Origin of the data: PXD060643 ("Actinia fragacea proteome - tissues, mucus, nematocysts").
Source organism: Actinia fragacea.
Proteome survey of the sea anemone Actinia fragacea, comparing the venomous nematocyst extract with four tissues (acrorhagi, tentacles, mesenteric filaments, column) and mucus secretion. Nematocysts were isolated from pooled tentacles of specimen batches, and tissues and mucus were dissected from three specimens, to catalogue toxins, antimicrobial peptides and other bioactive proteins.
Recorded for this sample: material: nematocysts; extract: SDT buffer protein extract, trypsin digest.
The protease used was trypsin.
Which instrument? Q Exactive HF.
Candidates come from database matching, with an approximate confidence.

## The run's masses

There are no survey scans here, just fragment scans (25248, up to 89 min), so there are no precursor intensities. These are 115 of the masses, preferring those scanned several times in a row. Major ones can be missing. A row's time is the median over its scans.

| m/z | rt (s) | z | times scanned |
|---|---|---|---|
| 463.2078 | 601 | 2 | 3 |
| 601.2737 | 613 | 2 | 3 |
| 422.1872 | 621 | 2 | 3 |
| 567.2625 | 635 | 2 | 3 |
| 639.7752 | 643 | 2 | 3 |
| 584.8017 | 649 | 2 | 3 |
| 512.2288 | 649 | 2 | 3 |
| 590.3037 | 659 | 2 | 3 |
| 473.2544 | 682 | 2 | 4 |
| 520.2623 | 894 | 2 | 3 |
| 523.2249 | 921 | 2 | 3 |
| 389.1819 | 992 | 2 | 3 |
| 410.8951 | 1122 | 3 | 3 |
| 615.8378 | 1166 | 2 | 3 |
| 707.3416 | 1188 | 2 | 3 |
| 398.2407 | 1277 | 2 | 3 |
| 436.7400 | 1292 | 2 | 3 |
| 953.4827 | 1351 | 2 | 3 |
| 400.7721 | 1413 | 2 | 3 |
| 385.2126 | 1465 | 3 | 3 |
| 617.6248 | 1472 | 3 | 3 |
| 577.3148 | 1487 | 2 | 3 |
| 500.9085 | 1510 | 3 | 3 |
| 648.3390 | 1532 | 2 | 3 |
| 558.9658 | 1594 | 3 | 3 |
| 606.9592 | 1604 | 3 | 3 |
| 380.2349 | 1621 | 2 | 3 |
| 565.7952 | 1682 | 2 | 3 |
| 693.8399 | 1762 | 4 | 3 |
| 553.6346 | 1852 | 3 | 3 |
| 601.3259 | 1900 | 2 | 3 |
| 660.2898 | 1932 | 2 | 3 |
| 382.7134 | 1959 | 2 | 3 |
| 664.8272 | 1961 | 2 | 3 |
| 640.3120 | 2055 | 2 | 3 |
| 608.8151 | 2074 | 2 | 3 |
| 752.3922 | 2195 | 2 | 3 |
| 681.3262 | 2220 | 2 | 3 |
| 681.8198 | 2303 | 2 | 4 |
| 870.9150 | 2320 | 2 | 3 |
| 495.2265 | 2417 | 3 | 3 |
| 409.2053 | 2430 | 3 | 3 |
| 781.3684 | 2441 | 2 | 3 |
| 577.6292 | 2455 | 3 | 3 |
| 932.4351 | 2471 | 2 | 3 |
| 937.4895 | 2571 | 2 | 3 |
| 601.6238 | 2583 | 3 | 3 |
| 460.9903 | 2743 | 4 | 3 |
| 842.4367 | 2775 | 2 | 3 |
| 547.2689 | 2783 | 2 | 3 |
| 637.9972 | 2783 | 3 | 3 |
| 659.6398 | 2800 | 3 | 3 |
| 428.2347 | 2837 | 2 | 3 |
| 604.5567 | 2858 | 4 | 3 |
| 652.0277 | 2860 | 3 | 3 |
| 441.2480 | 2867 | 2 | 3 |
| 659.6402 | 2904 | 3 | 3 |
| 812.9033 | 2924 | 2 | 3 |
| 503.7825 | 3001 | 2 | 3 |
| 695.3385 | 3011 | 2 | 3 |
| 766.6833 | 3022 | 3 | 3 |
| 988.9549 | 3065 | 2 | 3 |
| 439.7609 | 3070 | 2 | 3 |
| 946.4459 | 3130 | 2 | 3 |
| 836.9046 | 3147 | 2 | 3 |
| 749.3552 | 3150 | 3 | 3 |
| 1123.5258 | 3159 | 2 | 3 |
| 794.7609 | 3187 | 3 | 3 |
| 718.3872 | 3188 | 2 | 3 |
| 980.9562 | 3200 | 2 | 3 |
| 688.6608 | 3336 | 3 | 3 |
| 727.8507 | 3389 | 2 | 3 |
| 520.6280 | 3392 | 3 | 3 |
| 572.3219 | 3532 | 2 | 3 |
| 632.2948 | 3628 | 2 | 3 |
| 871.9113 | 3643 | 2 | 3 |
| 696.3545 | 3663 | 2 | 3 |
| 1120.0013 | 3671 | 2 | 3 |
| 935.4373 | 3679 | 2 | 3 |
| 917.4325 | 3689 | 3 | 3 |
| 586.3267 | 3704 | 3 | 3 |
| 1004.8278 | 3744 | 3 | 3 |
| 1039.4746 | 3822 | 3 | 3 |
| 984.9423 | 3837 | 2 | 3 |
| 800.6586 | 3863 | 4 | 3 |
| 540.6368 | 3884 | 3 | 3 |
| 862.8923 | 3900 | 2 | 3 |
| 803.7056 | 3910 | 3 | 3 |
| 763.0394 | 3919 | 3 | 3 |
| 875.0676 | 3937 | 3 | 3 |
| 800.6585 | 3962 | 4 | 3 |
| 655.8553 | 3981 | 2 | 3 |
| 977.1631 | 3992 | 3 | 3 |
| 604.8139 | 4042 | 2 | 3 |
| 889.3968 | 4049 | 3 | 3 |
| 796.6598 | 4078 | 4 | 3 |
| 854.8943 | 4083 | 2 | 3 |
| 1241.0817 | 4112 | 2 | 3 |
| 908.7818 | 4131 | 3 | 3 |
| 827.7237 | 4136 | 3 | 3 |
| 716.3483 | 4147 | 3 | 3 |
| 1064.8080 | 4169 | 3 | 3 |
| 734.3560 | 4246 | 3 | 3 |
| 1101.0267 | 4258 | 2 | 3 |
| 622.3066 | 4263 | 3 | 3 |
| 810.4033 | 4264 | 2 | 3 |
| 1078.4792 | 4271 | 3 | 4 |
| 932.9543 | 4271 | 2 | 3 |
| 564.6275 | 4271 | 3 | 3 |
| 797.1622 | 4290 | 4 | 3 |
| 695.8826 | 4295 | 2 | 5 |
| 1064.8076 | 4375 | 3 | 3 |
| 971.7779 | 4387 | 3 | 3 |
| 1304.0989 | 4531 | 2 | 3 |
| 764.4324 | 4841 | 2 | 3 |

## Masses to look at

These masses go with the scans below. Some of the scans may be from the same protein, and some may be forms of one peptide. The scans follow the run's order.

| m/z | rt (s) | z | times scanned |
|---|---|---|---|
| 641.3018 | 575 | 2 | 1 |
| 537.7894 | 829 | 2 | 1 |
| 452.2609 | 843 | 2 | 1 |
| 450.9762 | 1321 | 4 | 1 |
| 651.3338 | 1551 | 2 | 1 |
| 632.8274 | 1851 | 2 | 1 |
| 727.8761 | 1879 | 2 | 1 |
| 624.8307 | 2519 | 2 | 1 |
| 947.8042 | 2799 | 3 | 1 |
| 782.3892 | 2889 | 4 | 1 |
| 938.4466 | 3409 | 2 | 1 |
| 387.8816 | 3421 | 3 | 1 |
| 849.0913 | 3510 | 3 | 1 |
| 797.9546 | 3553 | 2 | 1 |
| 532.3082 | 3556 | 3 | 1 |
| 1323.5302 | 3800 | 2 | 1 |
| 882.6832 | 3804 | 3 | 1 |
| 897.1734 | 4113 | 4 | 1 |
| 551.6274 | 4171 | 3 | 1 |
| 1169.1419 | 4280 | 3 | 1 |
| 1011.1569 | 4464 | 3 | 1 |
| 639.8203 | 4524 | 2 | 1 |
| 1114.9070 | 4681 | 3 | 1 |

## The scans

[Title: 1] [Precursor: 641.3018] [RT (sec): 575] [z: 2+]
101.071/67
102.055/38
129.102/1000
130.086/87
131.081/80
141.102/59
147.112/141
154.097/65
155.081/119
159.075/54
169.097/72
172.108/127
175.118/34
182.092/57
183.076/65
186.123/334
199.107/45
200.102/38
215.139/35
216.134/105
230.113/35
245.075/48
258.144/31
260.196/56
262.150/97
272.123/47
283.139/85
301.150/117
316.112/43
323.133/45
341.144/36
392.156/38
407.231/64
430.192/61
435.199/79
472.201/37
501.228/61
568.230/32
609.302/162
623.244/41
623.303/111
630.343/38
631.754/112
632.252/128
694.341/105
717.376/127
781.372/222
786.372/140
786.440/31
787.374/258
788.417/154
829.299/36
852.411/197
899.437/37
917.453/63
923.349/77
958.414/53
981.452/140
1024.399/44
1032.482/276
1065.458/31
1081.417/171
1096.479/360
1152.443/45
Best hit: GKDEASASEM[+15.9949]LK
Probability: 99%
What each peak is: 102.055 is imm E; 129.102 is y1-H2O; 130.086 is y1-NH3; 147.112 is y1; 169.097 is b2-NH3; 186.123 is b2; 230.113 is int ASA; 260.196 is y2; 283.139 is b3-H2O; 301.150 is b3; 316.112 is int DEA; 407.231 is y3; 430.192 is b4; 501.228 is b5; 609.302 is parent-CH4SO(2+); 623.303 is y5; 630.343 is y6-CH4SO; 694.341 is y6; 717.376 is y7-CH4SO; 781.372 is y7; 788.417 is y8-CH4SO; 852.411 is y8; 917.453 is y9-CH4SO; 958.414 is b10-CH4SO; 981.452 is y9; 1032.482 is y10-CH4SO; 1096.479 is y10

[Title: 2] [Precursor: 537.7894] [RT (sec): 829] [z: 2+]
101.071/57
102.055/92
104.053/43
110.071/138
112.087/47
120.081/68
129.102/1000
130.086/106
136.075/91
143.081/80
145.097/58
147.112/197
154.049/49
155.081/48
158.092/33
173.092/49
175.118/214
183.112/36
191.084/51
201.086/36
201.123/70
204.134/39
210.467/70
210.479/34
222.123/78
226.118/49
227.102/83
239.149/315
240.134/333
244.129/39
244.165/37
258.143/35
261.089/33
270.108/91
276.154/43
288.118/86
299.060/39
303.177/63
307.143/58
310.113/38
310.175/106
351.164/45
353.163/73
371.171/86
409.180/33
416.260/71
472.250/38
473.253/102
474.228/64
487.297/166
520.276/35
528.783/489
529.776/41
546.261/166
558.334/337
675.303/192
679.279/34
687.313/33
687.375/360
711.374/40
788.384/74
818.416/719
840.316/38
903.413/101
Best hit: QKMEAALQR
Probability: 99%
What each peak is: 101.071 is a1; 102.055 is imm E; 104.053 is imm M; 112.087 is imm R-NH3; 143.081 is int AA; 158.092 is y1-NH3; 173.092 is int EA-CO; 175.118 is y1; 201.086 is int EA; 239.149 is b2-H2O; 240.134 is b2-NH3; 261.089 is int ME; 303.177 is y2; 371.171 is b3-NH3; 416.260 is y3; 487.297 is y4; 528.783 is parent-H2O(2+); 558.334 is y5; 687.375 is y6; 818.416 is y7

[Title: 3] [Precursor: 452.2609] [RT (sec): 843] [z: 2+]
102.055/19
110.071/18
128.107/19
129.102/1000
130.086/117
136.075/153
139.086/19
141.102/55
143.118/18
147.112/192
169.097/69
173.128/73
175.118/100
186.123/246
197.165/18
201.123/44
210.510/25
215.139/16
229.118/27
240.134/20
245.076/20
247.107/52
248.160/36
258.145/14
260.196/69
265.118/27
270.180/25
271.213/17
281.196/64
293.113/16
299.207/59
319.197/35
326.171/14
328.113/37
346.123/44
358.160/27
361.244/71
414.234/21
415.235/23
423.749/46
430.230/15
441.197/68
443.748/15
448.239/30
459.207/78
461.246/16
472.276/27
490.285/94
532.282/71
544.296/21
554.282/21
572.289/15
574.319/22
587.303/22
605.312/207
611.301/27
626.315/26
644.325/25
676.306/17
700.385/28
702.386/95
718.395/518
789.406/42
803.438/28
Best hit: GKLDETLK
Probability: 99%
What each peak is: 102.055 is imm E; 129.102 is y1-H2O; 130.086 is y1-NH3; 147.112 is y1; 169.097 is b2-NH3; 186.123 is b2; 201.123 is int LD-CO; 215.139 is int TL; 229.118 is int LD; 245.076 is int DE; 260.196 is y2; 271.213 is a3; 281.196 is b3-H2O; 299.207 is b3; 328.113 is int DET-H2O; 346.123 is int DET; 358.160 is int LDE; 361.244 is y3; 414.234 is b4; 415.235 is y7-NH3(2+); 423.749 is y7(2+); 443.748 is parent-NH3(2+); 459.207 is int LDET; 472.276 is y4-H2O; 490.285 is y4; 587.303 is y5-H2O; 605.312 is y5; 626.315 is b6-H2O; 644.325 is b6; 700.385 is y6-H2O; 718.395 is y6

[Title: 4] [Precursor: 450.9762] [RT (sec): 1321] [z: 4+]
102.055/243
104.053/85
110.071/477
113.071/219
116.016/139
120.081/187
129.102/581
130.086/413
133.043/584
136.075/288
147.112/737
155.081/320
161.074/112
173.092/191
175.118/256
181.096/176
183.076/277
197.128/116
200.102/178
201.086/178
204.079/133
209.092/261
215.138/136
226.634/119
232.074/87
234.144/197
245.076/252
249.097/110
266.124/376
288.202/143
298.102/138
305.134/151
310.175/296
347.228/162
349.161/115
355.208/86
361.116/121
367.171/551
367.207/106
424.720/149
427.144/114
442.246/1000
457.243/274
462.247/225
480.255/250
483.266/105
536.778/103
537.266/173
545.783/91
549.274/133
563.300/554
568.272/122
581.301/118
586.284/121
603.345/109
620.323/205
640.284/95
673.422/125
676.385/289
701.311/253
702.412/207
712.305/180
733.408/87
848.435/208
Best hit: HQTLC[+57.0215]AEIDIHQAHK
Probability: 99%
What each peak is: 102.055 is imm E; 110.071 is imm H; 129.102 is y1-H2O; 130.086 is y1-NH3; 133.043 is imm C(cam); 147.112 is y1; 249.097 is b2-NH3; 266.124 is b2; 349.161 is b3-H2O; 355.208 is y3; 361.116 is int C[+57.0215]AE; 367.171 is b3; 367.207 is y6(2+); 424.720 is y7(2+); 462.247 is b4-H2O; 480.255 is b4; 483.266 is y4; 536.778 is y9-H2O(2+); 537.266 is y9-NH3(2+); 545.783 is y9(2+); 581.301 is y10(2+); 620.323 is y5; 640.284 is b5; 733.408 is y6; 848.435 is y7

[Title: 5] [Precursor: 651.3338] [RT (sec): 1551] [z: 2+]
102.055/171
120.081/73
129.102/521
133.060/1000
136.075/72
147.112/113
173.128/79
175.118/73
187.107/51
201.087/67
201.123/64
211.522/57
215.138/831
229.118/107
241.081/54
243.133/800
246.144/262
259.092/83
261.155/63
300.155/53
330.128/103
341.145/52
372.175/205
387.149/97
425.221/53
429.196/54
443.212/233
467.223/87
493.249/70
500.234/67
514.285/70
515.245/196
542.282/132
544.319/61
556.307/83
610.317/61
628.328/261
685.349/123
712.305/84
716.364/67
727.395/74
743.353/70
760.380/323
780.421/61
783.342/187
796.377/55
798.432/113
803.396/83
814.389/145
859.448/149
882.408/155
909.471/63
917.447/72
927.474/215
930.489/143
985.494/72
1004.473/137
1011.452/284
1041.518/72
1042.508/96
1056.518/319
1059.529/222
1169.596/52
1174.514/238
Best hit: LEEAVKQEELN
Probability: 99%
What each peak is: 102.055 is imm E; 133.060 is y1; 201.087 is int EA; 215.138 is a2; 229.118 is y2-NH3; 241.081 is int EE-H2O; 243.133 is b2; 246.144 is y2; 259.092 is int EE; 300.155 is int EAV; 330.128 is int EEA; 372.175 is b3; 387.149 is int QEE; 429.196 is int EEAV; 443.212 is b4; 500.234 is int QEEL; 514.285 is a5; 515.245 is int KQEE; 542.282 is b5; 743.353 is y6-NH3; 760.380 is y6; 780.421 is b7-H2O; 798.432 is b7; 859.448 is y7; 909.471 is b8-H2O; 927.474 is b8; 930.489 is y8; 1041.518 is y9-H2O; 1042.508 is y9-NH3; 1056.518 is b9; 1059.529 is y9; 1169.596 is b10

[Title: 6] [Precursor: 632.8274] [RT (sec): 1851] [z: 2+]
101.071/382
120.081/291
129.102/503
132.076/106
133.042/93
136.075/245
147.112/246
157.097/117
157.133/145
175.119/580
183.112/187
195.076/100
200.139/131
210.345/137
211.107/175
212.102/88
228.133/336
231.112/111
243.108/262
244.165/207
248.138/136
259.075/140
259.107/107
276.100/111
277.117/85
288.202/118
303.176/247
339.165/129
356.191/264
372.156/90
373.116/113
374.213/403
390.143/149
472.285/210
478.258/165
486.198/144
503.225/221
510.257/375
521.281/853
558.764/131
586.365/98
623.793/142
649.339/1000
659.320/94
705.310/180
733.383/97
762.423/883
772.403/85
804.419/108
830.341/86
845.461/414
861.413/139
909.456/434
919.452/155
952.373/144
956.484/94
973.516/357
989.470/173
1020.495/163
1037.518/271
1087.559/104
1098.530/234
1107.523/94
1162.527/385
Best hit: INQM[+15.9949]IQFAQR
Probability: 99%
What each peak is: 101.071 is imm Q; 120.081 is imm F; 175.119 is y1; 200.139 is a2; 211.107 is b2-NH3; 228.133 is b2; 243.108 is int NQ; 276.100 is int QM[+15.9949]; 303.176 is y2; 339.165 is b3-NH3; 356.191 is b3; 374.213 is y3; 390.143 is int NQM[+15.9949]; 486.198 is b4-NH3; 503.225 is b4; 521.281 is y4; 649.339 is y5; 762.423 is y6; 845.461 is y7-CH4SO; 909.456 is y7; 973.516 is y8-CH4SO; 1020.495 is y8-NH3; 1037.518 is y8; 1087.559 is y9-CH4SO

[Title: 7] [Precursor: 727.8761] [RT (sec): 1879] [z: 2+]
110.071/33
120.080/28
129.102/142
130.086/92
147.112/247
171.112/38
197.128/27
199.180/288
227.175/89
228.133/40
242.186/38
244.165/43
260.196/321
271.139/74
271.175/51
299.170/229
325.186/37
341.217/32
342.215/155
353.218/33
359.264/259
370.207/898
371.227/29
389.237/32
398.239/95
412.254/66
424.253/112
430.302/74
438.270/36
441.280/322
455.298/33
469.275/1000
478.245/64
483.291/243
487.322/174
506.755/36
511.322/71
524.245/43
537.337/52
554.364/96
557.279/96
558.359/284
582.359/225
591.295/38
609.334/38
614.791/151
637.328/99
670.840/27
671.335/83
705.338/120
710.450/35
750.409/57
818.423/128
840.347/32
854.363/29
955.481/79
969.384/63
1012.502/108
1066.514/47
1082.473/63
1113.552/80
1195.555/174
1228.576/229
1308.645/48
Best hit: LIDTGHINSDEIK
Probability: 99%
What each peak is: 110.071 is imm H; 129.102 is y1-H2O; 130.086 is y1-NH3; 147.112 is y1; 199.180 is a2; 227.175 is b2; 242.186 is y2-H2O; 260.196 is y2; 371.227 is y3-H2O; 389.237 is y3; 478.245 is y8(2+); 506.755 is y9(2+); 557.279 is y10(2+); 591.295 is y5; 609.334 is a6; 614.791 is y11(2+); 637.328 is b6; 671.335 is y12(2+); 705.338 is y6; 750.409 is b7; 818.423 is y7; 955.481 is y8; 1012.502 is y9; 1066.514 is b10; 1113.552 is y10; 1195.555 is b11; 1228.576 is y11; 1308.645 is b12

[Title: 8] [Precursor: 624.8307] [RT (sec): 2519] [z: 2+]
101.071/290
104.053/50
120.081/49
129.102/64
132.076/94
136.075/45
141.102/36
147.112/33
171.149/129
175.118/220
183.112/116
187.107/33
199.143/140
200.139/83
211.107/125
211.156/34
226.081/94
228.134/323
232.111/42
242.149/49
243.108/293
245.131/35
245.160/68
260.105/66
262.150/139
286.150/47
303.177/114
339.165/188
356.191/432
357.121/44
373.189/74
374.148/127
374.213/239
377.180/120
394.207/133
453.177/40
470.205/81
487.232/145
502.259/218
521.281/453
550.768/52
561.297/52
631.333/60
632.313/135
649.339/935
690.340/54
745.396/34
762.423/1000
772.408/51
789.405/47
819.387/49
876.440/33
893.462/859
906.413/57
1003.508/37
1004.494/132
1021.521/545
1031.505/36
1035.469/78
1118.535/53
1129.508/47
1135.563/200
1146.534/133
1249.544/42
Relative to scan 6, the neutral mass is about 15.99 Da lighter. Recurring here: that scan's b2, b3, y1, y2, y3, y4, y5 and y6. Shifted by that mass: scan 6's b4 to 487.232, y7 to 893.462, y8 to 1021.521.
Best hit: INQMIQFAQR
Probability: 99%
What each peak is: 101.071 is imm Q; 104.053 is imm M; 120.081 is imm F; 175.118 is y1; 200.139 is a2; 211.107 is b2-NH3; 228.134 is b2; 232.111 is int QM-CO; 242.149 is int IQ; 243.108 is int NQ; 245.131 is int MI; 260.105 is int QM; 286.150 is y2-NH3; 303.177 is y2; 339.165 is b3-NH3; 356.191 is b3; 373.189 is int QMI; 374.148 is int NQM; 374.213 is y3; 470.205 is b4-NH3; 487.232 is b4; 521.281 is y4; 632.313 is y5-NH3; 649.339 is y5; 745.396 is y6-NH3; 762.423 is y6; 876.440 is y7-NH3; 893.462 is y7; 1004.494 is y8-NH3; 1021.521 is y8; 1118.535 is y9-NH3; 1135.563 is y9

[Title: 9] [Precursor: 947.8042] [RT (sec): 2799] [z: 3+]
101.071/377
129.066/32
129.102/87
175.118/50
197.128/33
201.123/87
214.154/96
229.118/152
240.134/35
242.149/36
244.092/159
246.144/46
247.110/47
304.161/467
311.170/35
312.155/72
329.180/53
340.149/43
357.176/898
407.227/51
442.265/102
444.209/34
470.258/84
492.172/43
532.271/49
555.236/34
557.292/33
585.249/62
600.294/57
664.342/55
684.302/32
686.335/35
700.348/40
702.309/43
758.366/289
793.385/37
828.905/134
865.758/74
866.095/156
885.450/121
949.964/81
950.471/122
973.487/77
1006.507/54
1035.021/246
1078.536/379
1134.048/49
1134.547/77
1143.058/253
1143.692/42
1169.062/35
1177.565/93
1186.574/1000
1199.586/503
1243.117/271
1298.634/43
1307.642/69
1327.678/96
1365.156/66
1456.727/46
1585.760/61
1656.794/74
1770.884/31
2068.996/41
Best hit: LDQISESGLEIAQ[+0.9840]EKPESKPEIDER
Probability: 99%
What each peak is: 101.071 is imm Q; 175.118 is y1; 201.123 is a2; 214.154 is int QI-CO; 229.118 is b2; 242.149 is int QI; 244.092 is int DQ; 304.161 is y2; 329.180 is a3; 340.149 is b3-NH3; 357.176 is b3; 442.265 is a4; 444.209 is int DQIS; 470.258 is b4; 532.271 is y4; 557.292 is b5; 600.294 is y10(2+); 664.342 is y11(2+); 686.335 is b6; 758.366 is y6; 793.385 is y13(2+); 828.905 is y14(2+); 885.450 is y15(2+); 949.964 is y16(2+); 950.471 is y16(2+)+i; 973.487 is y8; 1006.507 is y17(2+); 1035.021 is y18(2+); 1078.536 is y19(2+); 1134.048 is y20-H2O(2+); 1134.547 is y20-NH3(2+); 1143.058 is y20(2+); 1177.565 is y21-H2O(2+); 1186.574 is y21(2+); 1199.586 is y10; 1243.117 is y22(2+); 1298.634 is y23-NH3(2+); 1327.678 is y11; 1456.727 is y12; 1585.760 is y13; 1656.794 is y14

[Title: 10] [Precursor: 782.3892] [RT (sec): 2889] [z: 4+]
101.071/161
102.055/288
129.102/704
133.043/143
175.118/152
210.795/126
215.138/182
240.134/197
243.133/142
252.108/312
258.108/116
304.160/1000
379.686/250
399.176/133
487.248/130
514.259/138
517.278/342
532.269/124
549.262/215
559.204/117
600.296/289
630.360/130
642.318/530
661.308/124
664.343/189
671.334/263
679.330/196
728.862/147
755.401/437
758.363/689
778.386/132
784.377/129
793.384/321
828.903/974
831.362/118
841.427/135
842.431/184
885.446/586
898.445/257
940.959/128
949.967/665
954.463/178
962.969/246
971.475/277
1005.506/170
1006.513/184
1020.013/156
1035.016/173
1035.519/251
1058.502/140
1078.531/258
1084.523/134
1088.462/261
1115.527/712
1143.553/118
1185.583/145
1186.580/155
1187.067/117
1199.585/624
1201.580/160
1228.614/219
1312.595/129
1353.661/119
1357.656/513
Compared with scan 9, this peptide measures about 285.14 Da heavier. The peaks in common include scan 9's y13(2+), y14(2+), y15(2+), y16(2+), y17(2+), y18(2+), y19(2+) and y21(2+). Shifted by that mass: that scan's b2 to 514.259 (b4 here), b3 to 642.318 (b5 here), b4 to 755.401 (b6 here), b5 to 842.431 (b7 here), b6 to 971.475 (b8 here).
Best hit: ERLDQISESGLEIAQ[+0.9840]EKPESKPEIDER
Probability: 98%
What each peak is: 101.071 is imm Q; 102.055 is a1; 175.118 is y1; 215.138 is int LE-CO; 243.133 is int LE; 304.160 is y2; 379.686 is y6(2+); 487.248 is y8(2+); 514.259 is b4; 532.269 is y4; 549.262 is b10-H2O(2+); 600.296 is y10(2+); 642.318 is b5; 661.308 is y5; 664.343 is y11(2+); 671.334 is y17(3+); 679.330 is b12(2+); 728.862 is y12(2+); 755.401 is b6; 758.363 is y6; 784.377 is y13-H2O(2+); 793.384 is y13(2+); 828.903 is y14(2+); 842.431 is b7; 885.446 is y15(2+); 940.959 is y16-H2O(2+); 949.967 is y16(2+); 971.475 is b8; 1006.513 is y17(2+); 1035.016 is y18(2+); 1035.519 is y18(2+)+i; 1058.502 is b9; 1078.531 is y19(2+); 1084.523 is y9-H2O; 1115.527 is b10; 1186.580 is y21(2+); 1199.585 is y10; 1228.614 is b11; 1357.656 is b12

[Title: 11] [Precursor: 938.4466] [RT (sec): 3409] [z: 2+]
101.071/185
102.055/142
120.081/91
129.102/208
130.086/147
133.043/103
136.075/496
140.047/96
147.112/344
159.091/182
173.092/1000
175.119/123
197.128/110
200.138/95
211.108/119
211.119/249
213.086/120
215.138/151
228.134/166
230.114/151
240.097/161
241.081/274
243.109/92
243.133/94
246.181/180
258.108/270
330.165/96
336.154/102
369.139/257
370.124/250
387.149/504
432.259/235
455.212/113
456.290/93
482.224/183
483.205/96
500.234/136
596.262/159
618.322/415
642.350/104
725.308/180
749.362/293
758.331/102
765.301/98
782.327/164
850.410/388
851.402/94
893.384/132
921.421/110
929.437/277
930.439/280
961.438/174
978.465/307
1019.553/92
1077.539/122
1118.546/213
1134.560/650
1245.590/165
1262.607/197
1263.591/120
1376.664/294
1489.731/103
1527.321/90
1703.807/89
Best hit: QEELNQGVQTMGEWVK
Probability: 99%
What each peak is: 101.071 is a1; 102.055 is imm E; 129.102 is y1-H2O; 130.086 is y1-NH3; 147.112 is y1; 159.091 is imm W; 200.138 is int LN-CO; 215.138 is int EL-CO; 228.134 is int LN; 230.114 is a2; 240.097 is b2-H2O; 241.081 is b2-NH3; 243.109 is int NQ; 243.133 is int EL; 246.181 is y2; 258.108 is b2; 369.139 is b3-H2O; 370.124 is b3-NH3; 387.149 is b3; 432.259 is y3; 482.224 is b4-H2O; 483.205 is b4-NH3; 500.234 is b4; 596.262 is b5-H2O; 618.322 is y5; 725.308 is b6-NH3; 749.362 is y6; 782.327 is b7-NH3; 850.410 is y7; 929.437 is parent-H2O(2+); 961.438 is y8-NH3; 978.465 is y8; 1077.539 is y9; 1134.560 is y10; 1245.590 is y11-NH3; 1262.607 is y11; 1376.664 is y12; 1489.731 is y13

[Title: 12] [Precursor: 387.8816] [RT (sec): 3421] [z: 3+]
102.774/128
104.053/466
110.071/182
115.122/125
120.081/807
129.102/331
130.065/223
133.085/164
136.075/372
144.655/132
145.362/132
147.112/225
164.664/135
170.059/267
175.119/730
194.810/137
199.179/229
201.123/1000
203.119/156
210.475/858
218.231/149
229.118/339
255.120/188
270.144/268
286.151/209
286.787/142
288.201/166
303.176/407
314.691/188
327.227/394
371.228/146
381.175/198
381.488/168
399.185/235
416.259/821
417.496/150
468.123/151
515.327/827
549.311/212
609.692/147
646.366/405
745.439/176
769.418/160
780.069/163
Best hit: DLSTVMVLQR
Probability: 99%
What each peak is: 104.053 is imm M; 175.119 is y1; 201.123 is a2; 229.118 is b2; 286.151 is y2-NH3; 303.176 is y2; 399.185 is b4-H2O; 416.259 is y3; 515.327 is y4; 646.366 is y5; 745.439 is y6

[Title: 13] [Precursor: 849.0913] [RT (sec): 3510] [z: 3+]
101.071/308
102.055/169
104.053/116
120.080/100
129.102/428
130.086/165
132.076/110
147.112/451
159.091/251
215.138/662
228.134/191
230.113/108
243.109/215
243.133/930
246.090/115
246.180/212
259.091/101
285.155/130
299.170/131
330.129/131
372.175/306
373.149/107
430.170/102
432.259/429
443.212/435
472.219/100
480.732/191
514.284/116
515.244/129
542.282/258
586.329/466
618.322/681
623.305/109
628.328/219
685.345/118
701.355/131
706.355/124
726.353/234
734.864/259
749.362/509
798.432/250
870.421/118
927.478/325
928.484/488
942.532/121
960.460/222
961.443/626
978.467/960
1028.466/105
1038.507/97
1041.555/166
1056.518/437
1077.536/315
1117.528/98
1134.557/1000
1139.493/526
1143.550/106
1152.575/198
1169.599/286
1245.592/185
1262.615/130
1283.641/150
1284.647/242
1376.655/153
Compared with scan 11, the neutral mass is about 669.37 Da heavier. The peaks in common include scan 11's y3, y5, y6, y8, y9, y10, y11 and y12. Shifted by that mass: scan 11's b2 to 927.478 (b8 here), b3 to 1056.518 (b9 here), b4 to 1169.599 (b10 here).
Best hit: LEEAVKQEELNQGVQTMGEWVK
Probability: 99%
What each peak is: 101.071 is imm Q; 102.055 is imm E; 104.053 is imm M; 129.102 is y1-H2O; 130.086 is y1-NH3; 147.112 is y1; 159.091 is imm W; 215.138 is a2; 228.134 is int LN; 230.113 is int QT; 243.109 is int NQ; 243.133 is b2; 246.180 is y2; 259.091 is int EE; 285.155 is int QGV; 330.129 is int EEA; 372.175 is b3; 373.149 is int GEW; 432.259 is y3; 443.212 is b4; 472.219 is int GEWV; 480.732 is y8-H2O(2+); 514.284 is a5; 515.244 is int KQEE; 542.282 is b5; 618.322 is y5; 706.355 is b12(2+); 726.353 is b13-NH3(2+); 734.864 is b13(2+); 749.362 is y6; 798.432 is b7; 927.478 is b8; 960.460 is y8-H2O; 961.443 is y8-NH3; 978.467 is y8; 1038.507 is b9-H2O; 1056.518 is b9; 1077.536 is y9; 1117.528 is y10-NH3; 1134.557 is y10; 1143.550 is y20-NH3(2+); 1152.575 is b10-NH3; 1169.599 is b10; 1245.592 is y11-NH3; 1262.615 is y11; 1283.641 is b11; 1376.655 is y12

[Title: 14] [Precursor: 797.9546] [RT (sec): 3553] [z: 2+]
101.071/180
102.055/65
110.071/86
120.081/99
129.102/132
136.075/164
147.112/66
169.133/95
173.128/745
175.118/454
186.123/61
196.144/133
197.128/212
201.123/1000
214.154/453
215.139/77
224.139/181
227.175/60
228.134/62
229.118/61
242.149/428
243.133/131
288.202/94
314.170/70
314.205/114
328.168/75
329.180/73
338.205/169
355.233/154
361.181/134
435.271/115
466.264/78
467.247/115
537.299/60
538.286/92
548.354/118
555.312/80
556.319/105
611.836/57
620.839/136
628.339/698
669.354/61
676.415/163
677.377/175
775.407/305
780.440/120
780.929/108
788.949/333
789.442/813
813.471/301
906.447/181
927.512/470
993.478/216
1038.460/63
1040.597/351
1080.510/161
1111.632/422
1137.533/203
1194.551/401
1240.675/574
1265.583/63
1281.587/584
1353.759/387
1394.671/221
Best hit: QLIEALNHQLFIR
Probability: 99%
What each peak is: 101.071 is a1; 102.055 is imm E; 110.071 is imm H; 120.081 is imm F; 175.118 is y1; 214.154 is a2; 215.139 is int IE-CO; 224.139 is b2-H2O; 227.175 is int LI; 228.134 is int LN; 242.149 is b2; 243.133 is int IE; 288.202 is y2; 314.170 is int IEA; 338.205 is b3-NH3; 355.233 is b3; 435.271 is y3; 466.264 is b4-H2O; 467.247 is b4-NH3; 537.299 is b5-H2O; 538.286 is b5-NH3; 548.354 is y4; 555.312 is b5; 556.319 is y9(2+); 611.836 is y10-H2O(2+); 620.839 is y10(2+); 676.415 is y5; 677.377 is y11(2+); 788.949 is parent-H2O(2+); 789.442 is parent-NH3(2+); 813.471 is y6; 927.512 is y7; 1040.597 is y8; 1111.632 is y9; 1240.675 is y10; 1353.759 is y11

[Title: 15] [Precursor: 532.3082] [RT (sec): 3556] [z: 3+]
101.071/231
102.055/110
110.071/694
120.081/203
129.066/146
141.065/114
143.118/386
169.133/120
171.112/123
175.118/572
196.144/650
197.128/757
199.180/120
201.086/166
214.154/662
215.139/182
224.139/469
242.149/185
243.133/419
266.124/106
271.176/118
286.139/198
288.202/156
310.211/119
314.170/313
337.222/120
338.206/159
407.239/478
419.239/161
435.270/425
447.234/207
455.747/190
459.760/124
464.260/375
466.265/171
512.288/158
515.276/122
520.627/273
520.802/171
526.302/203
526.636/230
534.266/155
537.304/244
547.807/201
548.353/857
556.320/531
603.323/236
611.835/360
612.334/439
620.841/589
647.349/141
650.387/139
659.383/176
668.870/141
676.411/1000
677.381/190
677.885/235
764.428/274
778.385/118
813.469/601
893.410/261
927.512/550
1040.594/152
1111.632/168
The same neutral mass as scan 14, in a different charge state and at about the same time. The peaks in common include that scan's y5, y6, y7, y8, y9, y9(2+), y10(2+) and y11(2+).
Best hit: QLIEALNHQLFIR
Probability: 99%
What each peak is: 101.071 is a1; 102.055 is imm E; 110.071 is imm H; 120.081 is imm F; 175.118 is y1; 201.086 is int EA; 214.154 is a2; 215.139 is int IE-CO; 224.139 is b2-H2O; 242.149 is b2; 243.133 is int IE; 266.124 is int HQ; 271.176 is y2-NH3; 288.202 is y2; 314.170 is int IEA; 337.222 is b3-H2O; 338.206 is b3-NH3; 407.239 is y6(2+); 435.270 is y3; 455.747 is y7-NH3(2+); 464.260 is y7(2+); 466.265 is b4-H2O; 512.288 is y8-NH3(2+); 515.276 is b9-H2O(2+); 520.802 is y8(2+); 526.302 is parent-H2O(3+); 526.636 is parent-H2O(3+)+i; 537.304 is b5-H2O; 547.807 is y9-NH3(2+); 548.353 is y4; 556.320 is y9(2+); 611.835 is y10-H2O(2+); 612.334 is y10-NH3(2+); 620.841 is y10(2+); 650.387 is b6-H2O; 659.383 is y5-NH3; 668.870 is y11-NH3(2+); 676.411 is y5; 677.381 is y11(2+); 677.885 is y11(2+)+i; 764.428 is b7-H2O; 813.469 is y6; 927.512 is y7; 1040.594 is y8; 1111.632 is y9

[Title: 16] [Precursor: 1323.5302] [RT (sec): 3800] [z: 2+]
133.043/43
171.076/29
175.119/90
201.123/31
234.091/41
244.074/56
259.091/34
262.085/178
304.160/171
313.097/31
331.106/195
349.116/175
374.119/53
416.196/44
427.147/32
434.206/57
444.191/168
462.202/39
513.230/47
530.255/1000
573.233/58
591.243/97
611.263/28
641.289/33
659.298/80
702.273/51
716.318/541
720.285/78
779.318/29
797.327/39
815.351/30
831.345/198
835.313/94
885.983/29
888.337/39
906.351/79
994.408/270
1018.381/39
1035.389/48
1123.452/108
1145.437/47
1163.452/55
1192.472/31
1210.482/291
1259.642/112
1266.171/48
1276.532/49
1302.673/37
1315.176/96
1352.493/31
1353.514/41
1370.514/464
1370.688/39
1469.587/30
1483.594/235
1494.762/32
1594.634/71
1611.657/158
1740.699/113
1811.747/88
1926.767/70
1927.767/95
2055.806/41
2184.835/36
Best hit: C[+57.0215]TSLEEDAEQLC[+57.0215]SEYDGEPEER
Probability: 99%
What each peak is: 133.043 is a1; 175.119 is y1; 201.123 is int SL; 234.091 is a2; 244.074 is b2-H2O; 259.091 is int EE; 262.085 is b2; 304.160 is y2; 331.106 is b3-H2O; 349.116 is b3; 374.119 is int EED; 434.206 is a4; 444.191 is b4-H2O; 462.202 is b4; 513.230 is y4-NH3; 530.255 is y4; 573.233 is b5-H2O; 591.243 is b5; 641.289 is y5-H2O; 659.298 is y5; 702.273 is b6-H2O; 716.318 is y6; 720.285 is b6; 797.327 is y13-H2O(2+); 831.345 is y7; 835.313 is b7; 888.337 is b8-H2O; 906.351 is b8; 994.408 is y8; 1035.389 is b9; 1123.452 is y9; 1145.437 is b10-H2O; 1163.452 is b10; 1192.472 is y10-H2O; 1210.482 is y10; 1276.532 is b11; 1352.493 is y11-H2O; 1370.514 is y11; 1483.594 is y12; 1594.634 is y13-NH3; 1611.657 is y13; 1740.699 is y14; 1811.747 is y15; 1926.767 is y16; 1927.767 is y16+i; 2055.806 is y17; 2184.835 is y18

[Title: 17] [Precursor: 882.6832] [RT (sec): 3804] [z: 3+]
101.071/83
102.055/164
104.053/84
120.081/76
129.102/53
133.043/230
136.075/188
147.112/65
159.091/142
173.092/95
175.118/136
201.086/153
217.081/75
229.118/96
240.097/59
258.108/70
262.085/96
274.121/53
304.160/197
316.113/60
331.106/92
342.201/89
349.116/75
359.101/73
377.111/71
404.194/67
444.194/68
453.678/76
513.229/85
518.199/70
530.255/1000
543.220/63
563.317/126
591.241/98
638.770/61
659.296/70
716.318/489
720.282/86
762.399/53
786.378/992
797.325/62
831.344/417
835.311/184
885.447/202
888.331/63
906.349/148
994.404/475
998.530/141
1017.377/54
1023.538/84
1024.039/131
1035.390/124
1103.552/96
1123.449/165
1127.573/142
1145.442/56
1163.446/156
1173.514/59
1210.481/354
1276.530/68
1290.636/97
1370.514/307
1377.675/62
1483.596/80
The same neutral mass as scan 16, at another charge and at about the same time. Shared peaks include that scan's y5, y6, y7, y8, y9, y10, y11 and y12.
Best hit: C[+57.0215]TSLEEDAEQLC[+57.0215]SEYDGEPEER
Probability: 99%
What each peak is: 101.071 is imm Q; 102.055 is imm E; 133.043 is a1; 136.075 is imm Y; 173.092 is int AE-CO; 175.118 is y1; 201.086 is int AE; 217.081 is int SE; 240.097 is int EQ-H2O; 258.108 is int EQ; 262.085 is b2; 274.121 is int LC[+57.0215]; 304.160 is y2; 316.113 is int EDA; 331.106 is b3-H2O; 349.116 is b3; 359.101 is int C[+57.0215]SE-H2O; 377.111 is int C[+57.0215]SE; 444.194 is b4-H2O; 513.229 is y4-NH3; 530.255 is y4; 591.241 is b5; 659.296 is y5; 716.318 is y6; 720.282 is b6; 797.325 is y13-H2O(2+); 831.344 is y7; 835.311 is b7; 888.331 is b8-H2O; 906.349 is b8; 994.404 is y8; 1017.377 is b9-H2O; 1035.390 is b9; 1123.449 is y9; 1145.442 is b10-H2O; 1163.446 is b10; 1210.481 is y10; 1276.530 is b11; 1370.514 is y11; 1483.596 is y12
Probably mixed in: LGM[+15.9949]SSFELVPGIDC[+57.0215]PK, 2+, precursor 883.43. Ions: 147.112 is y1; 404.194 is y3; 786.378 is y7; 885.447 is y8; 998.530 is y9; 1127.573 is y10

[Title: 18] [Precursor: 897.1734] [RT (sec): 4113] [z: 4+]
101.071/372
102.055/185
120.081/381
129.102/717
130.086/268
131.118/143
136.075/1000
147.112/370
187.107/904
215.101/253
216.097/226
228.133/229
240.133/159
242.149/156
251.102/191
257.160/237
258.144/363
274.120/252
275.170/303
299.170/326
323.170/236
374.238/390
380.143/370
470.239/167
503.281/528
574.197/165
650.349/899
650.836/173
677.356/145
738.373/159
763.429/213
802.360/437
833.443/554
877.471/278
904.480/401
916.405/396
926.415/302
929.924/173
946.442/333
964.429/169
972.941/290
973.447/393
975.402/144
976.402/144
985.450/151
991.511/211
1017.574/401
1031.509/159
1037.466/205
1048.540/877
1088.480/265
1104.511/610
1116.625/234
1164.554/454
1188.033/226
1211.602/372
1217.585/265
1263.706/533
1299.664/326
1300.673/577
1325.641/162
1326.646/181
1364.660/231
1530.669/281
Best hit: DVDDEKSWIEEKEPMLQSTNYGNNLFEVQK
Probability: 99%
What each peak is: 101.071 is imm Q; 102.055 is imm E; 120.081 is imm F; 129.102 is y1-H2O; 130.086 is y1-NH3; 136.075 is imm Y; 147.112 is y1; 187.107 is a2; 215.101 is b2; 216.097 is int QS; 228.133 is int NL; 242.149 is int LQ; 257.160 is y2-H2O; 258.144 is y2-NH3; 275.170 is y2; 374.238 is y3; 470.239 is int PMLQ; 503.281 is y4; 574.197 is b5; 650.349 is y5; 763.429 is y6; 802.360 is b13(2+); 877.471 is y7; 916.405 is b15(2+); 964.429 is b16-NH3(2+); 972.941 is b16(2+); 973.447 is b16(2+)+i; 975.402 is b8; 976.402 is b8+i; 991.511 is y8; 1031.509 is y9-NH3; 1048.540 is y9; 1088.480 is b9; 1104.511 is b28(3+); 1188.033 is b20(2+); 1211.602 is y10; 1325.641 is y11; 1326.646 is y11+i

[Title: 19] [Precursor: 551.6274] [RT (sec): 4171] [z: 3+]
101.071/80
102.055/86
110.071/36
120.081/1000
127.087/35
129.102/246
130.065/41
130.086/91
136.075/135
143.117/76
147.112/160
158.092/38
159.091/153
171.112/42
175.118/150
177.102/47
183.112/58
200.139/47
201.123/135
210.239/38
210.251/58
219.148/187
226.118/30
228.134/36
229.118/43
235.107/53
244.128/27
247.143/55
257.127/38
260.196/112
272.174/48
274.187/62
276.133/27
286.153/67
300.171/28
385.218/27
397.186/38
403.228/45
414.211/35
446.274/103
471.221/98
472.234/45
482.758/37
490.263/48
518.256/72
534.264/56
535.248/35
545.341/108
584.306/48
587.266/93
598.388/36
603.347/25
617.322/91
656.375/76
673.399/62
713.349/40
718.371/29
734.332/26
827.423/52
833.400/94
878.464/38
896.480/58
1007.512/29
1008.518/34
Best hit: FVKDLDDFQVWLK
Probability: 99%
What each peak is: 101.071 is imm Q; 120.081 is imm F; 129.102 is y1-H2O; 130.086 is y1-NH3; 147.112 is y1; 159.091 is imm W; 200.139 is int QV-CO; 201.123 is int DL-CO; 219.148 is a2; 228.134 is int QV; 229.118 is int DL; 244.128 is int KD; 247.143 is b2; 260.196 is y2; 272.174 is int WL-CO; 276.133 is int FQ; 286.153 is int VW; 300.171 is int WL; 414.211 is int QVW; 446.274 is y3; 490.263 is b4; 545.341 is y4; 603.347 is b5; 656.375 is y5-NH3; 673.399 is y5; 718.371 is b6; 833.400 is b7

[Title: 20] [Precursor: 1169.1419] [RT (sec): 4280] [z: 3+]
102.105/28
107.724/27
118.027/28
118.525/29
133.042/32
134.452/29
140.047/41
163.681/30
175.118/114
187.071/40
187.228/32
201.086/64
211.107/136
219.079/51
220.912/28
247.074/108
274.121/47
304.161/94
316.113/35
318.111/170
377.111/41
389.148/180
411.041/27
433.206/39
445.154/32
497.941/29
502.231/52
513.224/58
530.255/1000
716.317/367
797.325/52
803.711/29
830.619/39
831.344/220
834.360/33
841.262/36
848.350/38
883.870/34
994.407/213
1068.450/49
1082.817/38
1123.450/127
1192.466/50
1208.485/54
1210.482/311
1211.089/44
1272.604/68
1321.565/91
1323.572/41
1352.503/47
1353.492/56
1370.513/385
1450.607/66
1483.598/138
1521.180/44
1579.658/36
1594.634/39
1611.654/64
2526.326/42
Against scan 16, this peptide measures about 859.36 Da heavier. Shared peaks include that scan's y6, y7, y8, y9, y10, y11, y12 and y13. Shifted by that mass: that scan's b3 to 1208.485 (b11 here), b4 to 1321.565 (b12 here), b5 to 1450.607 (b13 here), b6 to 1579.658 (b14 here).
Best hit: DMAALDDKC[+57.0215]TSLEEDAEQLC[+57.0215]SEYDGEPEER
Probability: 99%
What each peak is: 133.042 is imm C(cam); 175.118 is y1; 187.071 is int DA; 201.086 is int AE; 219.079 is a2; 247.074 is b2; 274.121 is int LC[+57.0215]; 304.161 is y2; 316.113 is int EDA; 318.111 is b3; 377.111 is int C[+57.0215]SE; 389.148 is b4; 433.206 is y3; 445.154 is int EEDA; 502.231 is b5; 513.224 is y4-NH3; 530.255 is y4; 716.317 is y6; 797.325 is y13-H2O(2+); 831.344 is y7; 994.407 is y8; 1068.450 is b19(2+); 1123.450 is y9; 1192.466 is y10-H2O; 1208.485 is b11; 1210.482 is y10; 1321.565 is b12; 1352.503 is y11-H2O; 1353.492 is y11-NH3; 1370.513 is y11; 1450.607 is b13; 1483.598 is y12; 1579.658 is b14; 1611.654 is y13

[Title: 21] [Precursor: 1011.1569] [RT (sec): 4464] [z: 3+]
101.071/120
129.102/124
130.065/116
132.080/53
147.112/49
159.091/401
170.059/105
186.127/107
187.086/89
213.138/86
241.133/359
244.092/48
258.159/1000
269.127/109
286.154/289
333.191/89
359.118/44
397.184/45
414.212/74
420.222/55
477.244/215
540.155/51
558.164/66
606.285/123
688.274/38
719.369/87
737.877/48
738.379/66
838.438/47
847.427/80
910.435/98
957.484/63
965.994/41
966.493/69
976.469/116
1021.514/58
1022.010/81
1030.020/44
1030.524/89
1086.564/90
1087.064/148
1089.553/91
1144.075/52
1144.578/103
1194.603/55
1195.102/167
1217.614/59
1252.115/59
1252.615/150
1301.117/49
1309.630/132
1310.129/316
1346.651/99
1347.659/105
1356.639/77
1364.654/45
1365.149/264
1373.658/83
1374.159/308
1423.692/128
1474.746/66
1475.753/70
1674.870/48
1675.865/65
Best hit: WVQDDTDLQQQSLKEQLEQLEGSWK
Probability: 99%
What each peak is: 101.071 is imm Q; 129.102 is y1-H2O; 147.112 is y1; 159.091 is imm W; 244.092 is int QD; 258.159 is a2; 286.154 is b2; 333.191 is y2; 359.118 is int QDD; 397.184 is b3-NH3; 414.212 is b3; 420.222 is y3; 477.244 is y4; 606.285 is y5; 719.369 is y6; 737.877 is y12(2+); 738.379 is y12(2+)+i; 847.427 is y7; 957.484 is y16-NH3(2+); 965.994 is y16(2+); 966.493 is y16(2+)+i; 976.469 is y8; 1021.514 is y17-NH3(2+); 1022.010 is y17-NH3(2+)+i; 1030.020 is y17(2+); 1030.524 is y17(2+)+i; 1086.564 is y18(2+); 1087.064 is y18(2+)+i; 1089.553 is y9; 1144.075 is y19(2+); 1144.578 is y19(2+)+i; 1194.603 is y20(2+); 1217.614 is y10; 1252.115 is y21(2+); 1252.615 is y21(2+)+i; 1301.117 is y22-NH3(2+); 1309.630 is y22(2+); 1310.129 is y22(2+)+i; 1346.651 is y11; 1347.659 is y11+i; 1364.654 is y23-H2O(2+); 1365.149 is y23-NH3(2+); 1373.658 is y23(2+); 1474.746 is y12; 1475.753 is y12+i; 1674.870 is y14; 1675.865 is y14+i

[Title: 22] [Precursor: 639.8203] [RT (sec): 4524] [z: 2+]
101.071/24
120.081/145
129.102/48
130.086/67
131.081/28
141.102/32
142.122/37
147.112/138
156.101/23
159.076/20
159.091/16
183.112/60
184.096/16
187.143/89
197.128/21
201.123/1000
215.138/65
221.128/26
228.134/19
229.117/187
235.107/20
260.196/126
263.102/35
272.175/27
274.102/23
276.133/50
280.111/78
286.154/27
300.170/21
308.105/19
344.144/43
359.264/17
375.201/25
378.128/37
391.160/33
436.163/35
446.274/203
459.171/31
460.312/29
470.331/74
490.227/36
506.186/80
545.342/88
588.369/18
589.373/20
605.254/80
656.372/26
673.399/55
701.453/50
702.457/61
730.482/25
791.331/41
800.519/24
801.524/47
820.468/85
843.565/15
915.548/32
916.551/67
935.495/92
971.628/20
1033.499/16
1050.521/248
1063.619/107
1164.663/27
Relative to scan 19, this peptide measures about 374.23 Da lighter. The peaks in common include scan 19's y1, y2, y3, y4 and y5. Shifted by that mass: scan 19's b5 to 229.117 (b2 here), b6 to 344.144 (b3 here), b7 to 459.171 (b4 here).
Best hit: DLDDFQVWLK
Probability: 99%
What each peak is: 101.071 is imm Q; 120.081 is imm F; 129.102 is y1-H2O; 130.086 is y1-NH3; 147.112 is y1; 159.091 is imm W; 201.123 is a2; 228.134 is int QV; 229.117 is b2; 235.107 is int DF-CO; 260.196 is y2; 263.102 is int DF; 272.175 is int WL-CO; 276.133 is int FQ; 286.154 is int VW; 300.170 is int WL; 344.144 is b3; 375.201 is int FQV; 378.128 is int DDF; 391.160 is int DFQ; 446.274 is y3; 459.171 is b4; 490.227 is int DFQV; 506.186 is int DDFQ; 545.342 is y4; 656.372 is y5-NH3; 673.399 is y5; 820.468 is y6; 935.495 is y7; 1033.499 is y8-NH3; 1050.521 is y8

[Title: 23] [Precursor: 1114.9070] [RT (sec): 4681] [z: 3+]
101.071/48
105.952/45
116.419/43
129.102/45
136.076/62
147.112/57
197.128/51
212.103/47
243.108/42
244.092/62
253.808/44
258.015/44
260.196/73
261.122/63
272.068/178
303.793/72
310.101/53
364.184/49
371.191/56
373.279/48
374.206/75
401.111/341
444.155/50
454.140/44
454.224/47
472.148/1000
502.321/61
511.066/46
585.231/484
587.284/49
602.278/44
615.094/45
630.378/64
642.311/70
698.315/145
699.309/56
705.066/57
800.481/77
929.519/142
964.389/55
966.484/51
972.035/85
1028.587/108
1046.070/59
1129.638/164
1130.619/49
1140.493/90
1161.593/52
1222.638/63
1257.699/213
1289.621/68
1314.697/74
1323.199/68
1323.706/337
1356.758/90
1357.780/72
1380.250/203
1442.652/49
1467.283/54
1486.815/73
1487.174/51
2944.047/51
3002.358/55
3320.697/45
Best hit: [-17.0265]-QC[+57.0215]EALLGQQELFLSKEEVGATVEAVQELIK
Probability: 99%
What each peak is: 101.071 is imm Q; 129.102 is y1-H2O; 147.112 is y1; 260.196 is y2; 272.068 is b2; 371.191 is int QEL; 373.279 is y3; 401.111 is b3; 444.155 is a4; 454.140 is b4-H2O; 472.148 is b4; 502.321 is y4; 585.231 is b5; 630.378 is y5; 698.315 is b6; 800.481 is y7; 929.519 is y8; 972.035 is y18(2+); 1028.587 is y9; 1129.638 is y10; 1140.493 is b10; 1257.699 is y12; 1323.199 is y24(2+); 1356.758 is y13

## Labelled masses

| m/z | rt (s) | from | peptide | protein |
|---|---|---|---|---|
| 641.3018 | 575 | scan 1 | GKDEASASEM[+15.9949]LK | Spectrin beta chain (A0A6P8HCV3) |
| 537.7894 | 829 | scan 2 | QKMEAALQR | Spectrin beta chain (A0A6P8HCV3) |
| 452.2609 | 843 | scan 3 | GKLDETLK | Spectrin beta chain (A0A6P8HCV3) |
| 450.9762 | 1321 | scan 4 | HQTLC[+57.0215]AEIDIHQAHK | Spectrin beta chain (A0A6P8HCV3) |
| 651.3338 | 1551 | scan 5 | LEEAVKQEELN | Spectrin beta chain (A0A6P8HCV3) |
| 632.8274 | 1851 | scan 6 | INQM[+15.9949]IQFAQR | Spectrin beta chain (A0A6P8HCV3) |
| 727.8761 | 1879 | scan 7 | LIDTGHINSDEIK | Spectrin beta chain (A0A6P8HCV3) |
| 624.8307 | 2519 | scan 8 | INQMIQFAQR | Spectrin beta chain (A0A6P8HCV3) |
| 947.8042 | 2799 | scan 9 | LDQISESGLEIAQ[+0.9840]EKPESKPEIDER | Spectrin beta chain (A0A6P8HCV3) |
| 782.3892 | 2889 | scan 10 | ERLDQISESGLEIAQ[+0.9840]EKPESKPEIDER | Spectrin beta chain (A0A6P8HCV3) |
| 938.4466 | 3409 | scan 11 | QEELNQGVQTMGEWVK | Spectrin beta chain (A0A6P8HCV3) |
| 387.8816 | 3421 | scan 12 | DLSTVMVLQR | Spectrin beta chain (A0A6P8HCV3) |
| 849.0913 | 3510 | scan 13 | LEEAVKQEELNQGVQTMGEWVK | Spectrin beta chain (A0A6P8HCV3) |
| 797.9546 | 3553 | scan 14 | QLIEALNHQLFIR | Spectrin beta chain (A0A6P8HCV3) |
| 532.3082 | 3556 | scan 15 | QLIEALNHQLFIR | Spectrin beta chain (A0A6P8HCV3) |
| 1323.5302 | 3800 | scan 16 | C[+57.0215]TSLEEDAEQLC[+57.0215]SEYDGEPEER | Spectrin beta chain (A0A6P8HCV3) |
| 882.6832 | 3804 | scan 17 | C[+57.0215]TSLEEDAEQLC[+57.0215]SEYDGEPEER | Spectrin beta chain (A0A6P8HCV3) |
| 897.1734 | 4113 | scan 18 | DVDDEKSWIEEKEPMLQSTNYGNNLFEVQK | Spectrin beta chain (A0A6P8HCV3) |
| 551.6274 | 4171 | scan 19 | FVKDLDDFQVWLK | Spectrin beta chain (A0A6P8HCV3) |
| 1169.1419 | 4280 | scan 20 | DMAALDDKC[+57.0215]TSLEEDAEQLC[+57.0215]SEYDGEPEER | Spectrin beta chain (A0A6P8HCV3) |
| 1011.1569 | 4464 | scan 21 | WVQDDTDLQQQSLKEQLEQLEGSWK | Spectrin beta chain (A0A6P8HCV3) |
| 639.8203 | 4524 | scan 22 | DLDDFQVWLK | Spectrin beta chain (A0A6P8HCV3) |
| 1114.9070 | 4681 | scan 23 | [-17.0265]-QC[+57.0215]EALLGQQELFLSKEEVGATVEAVQELIK | Spectrin beta chain (A0A6P8HCV3) |

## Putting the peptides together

- Scans 1, 2, 3, 4, 5, 6, 7, 8, 9, 10, 11, 12, 13, 14, 15, 16, 17, 18, 19, 20, 21, 22 and 23: 20 peptides of Spectrin beta chain (LOC116290061, A0A6P8HCV3, Actinia tenebrosa). These scans cover residues 956-968, 1030-1039, 1047-1076, 1112-1124, 1173-1197, 1209-1221, 1225-1254, 1270-1279, 1307-1315, 1373-1399, 1421-1442, 1539-1568, 1573-1587, 1666-1677 and 1737-1744 of its 2363 residues.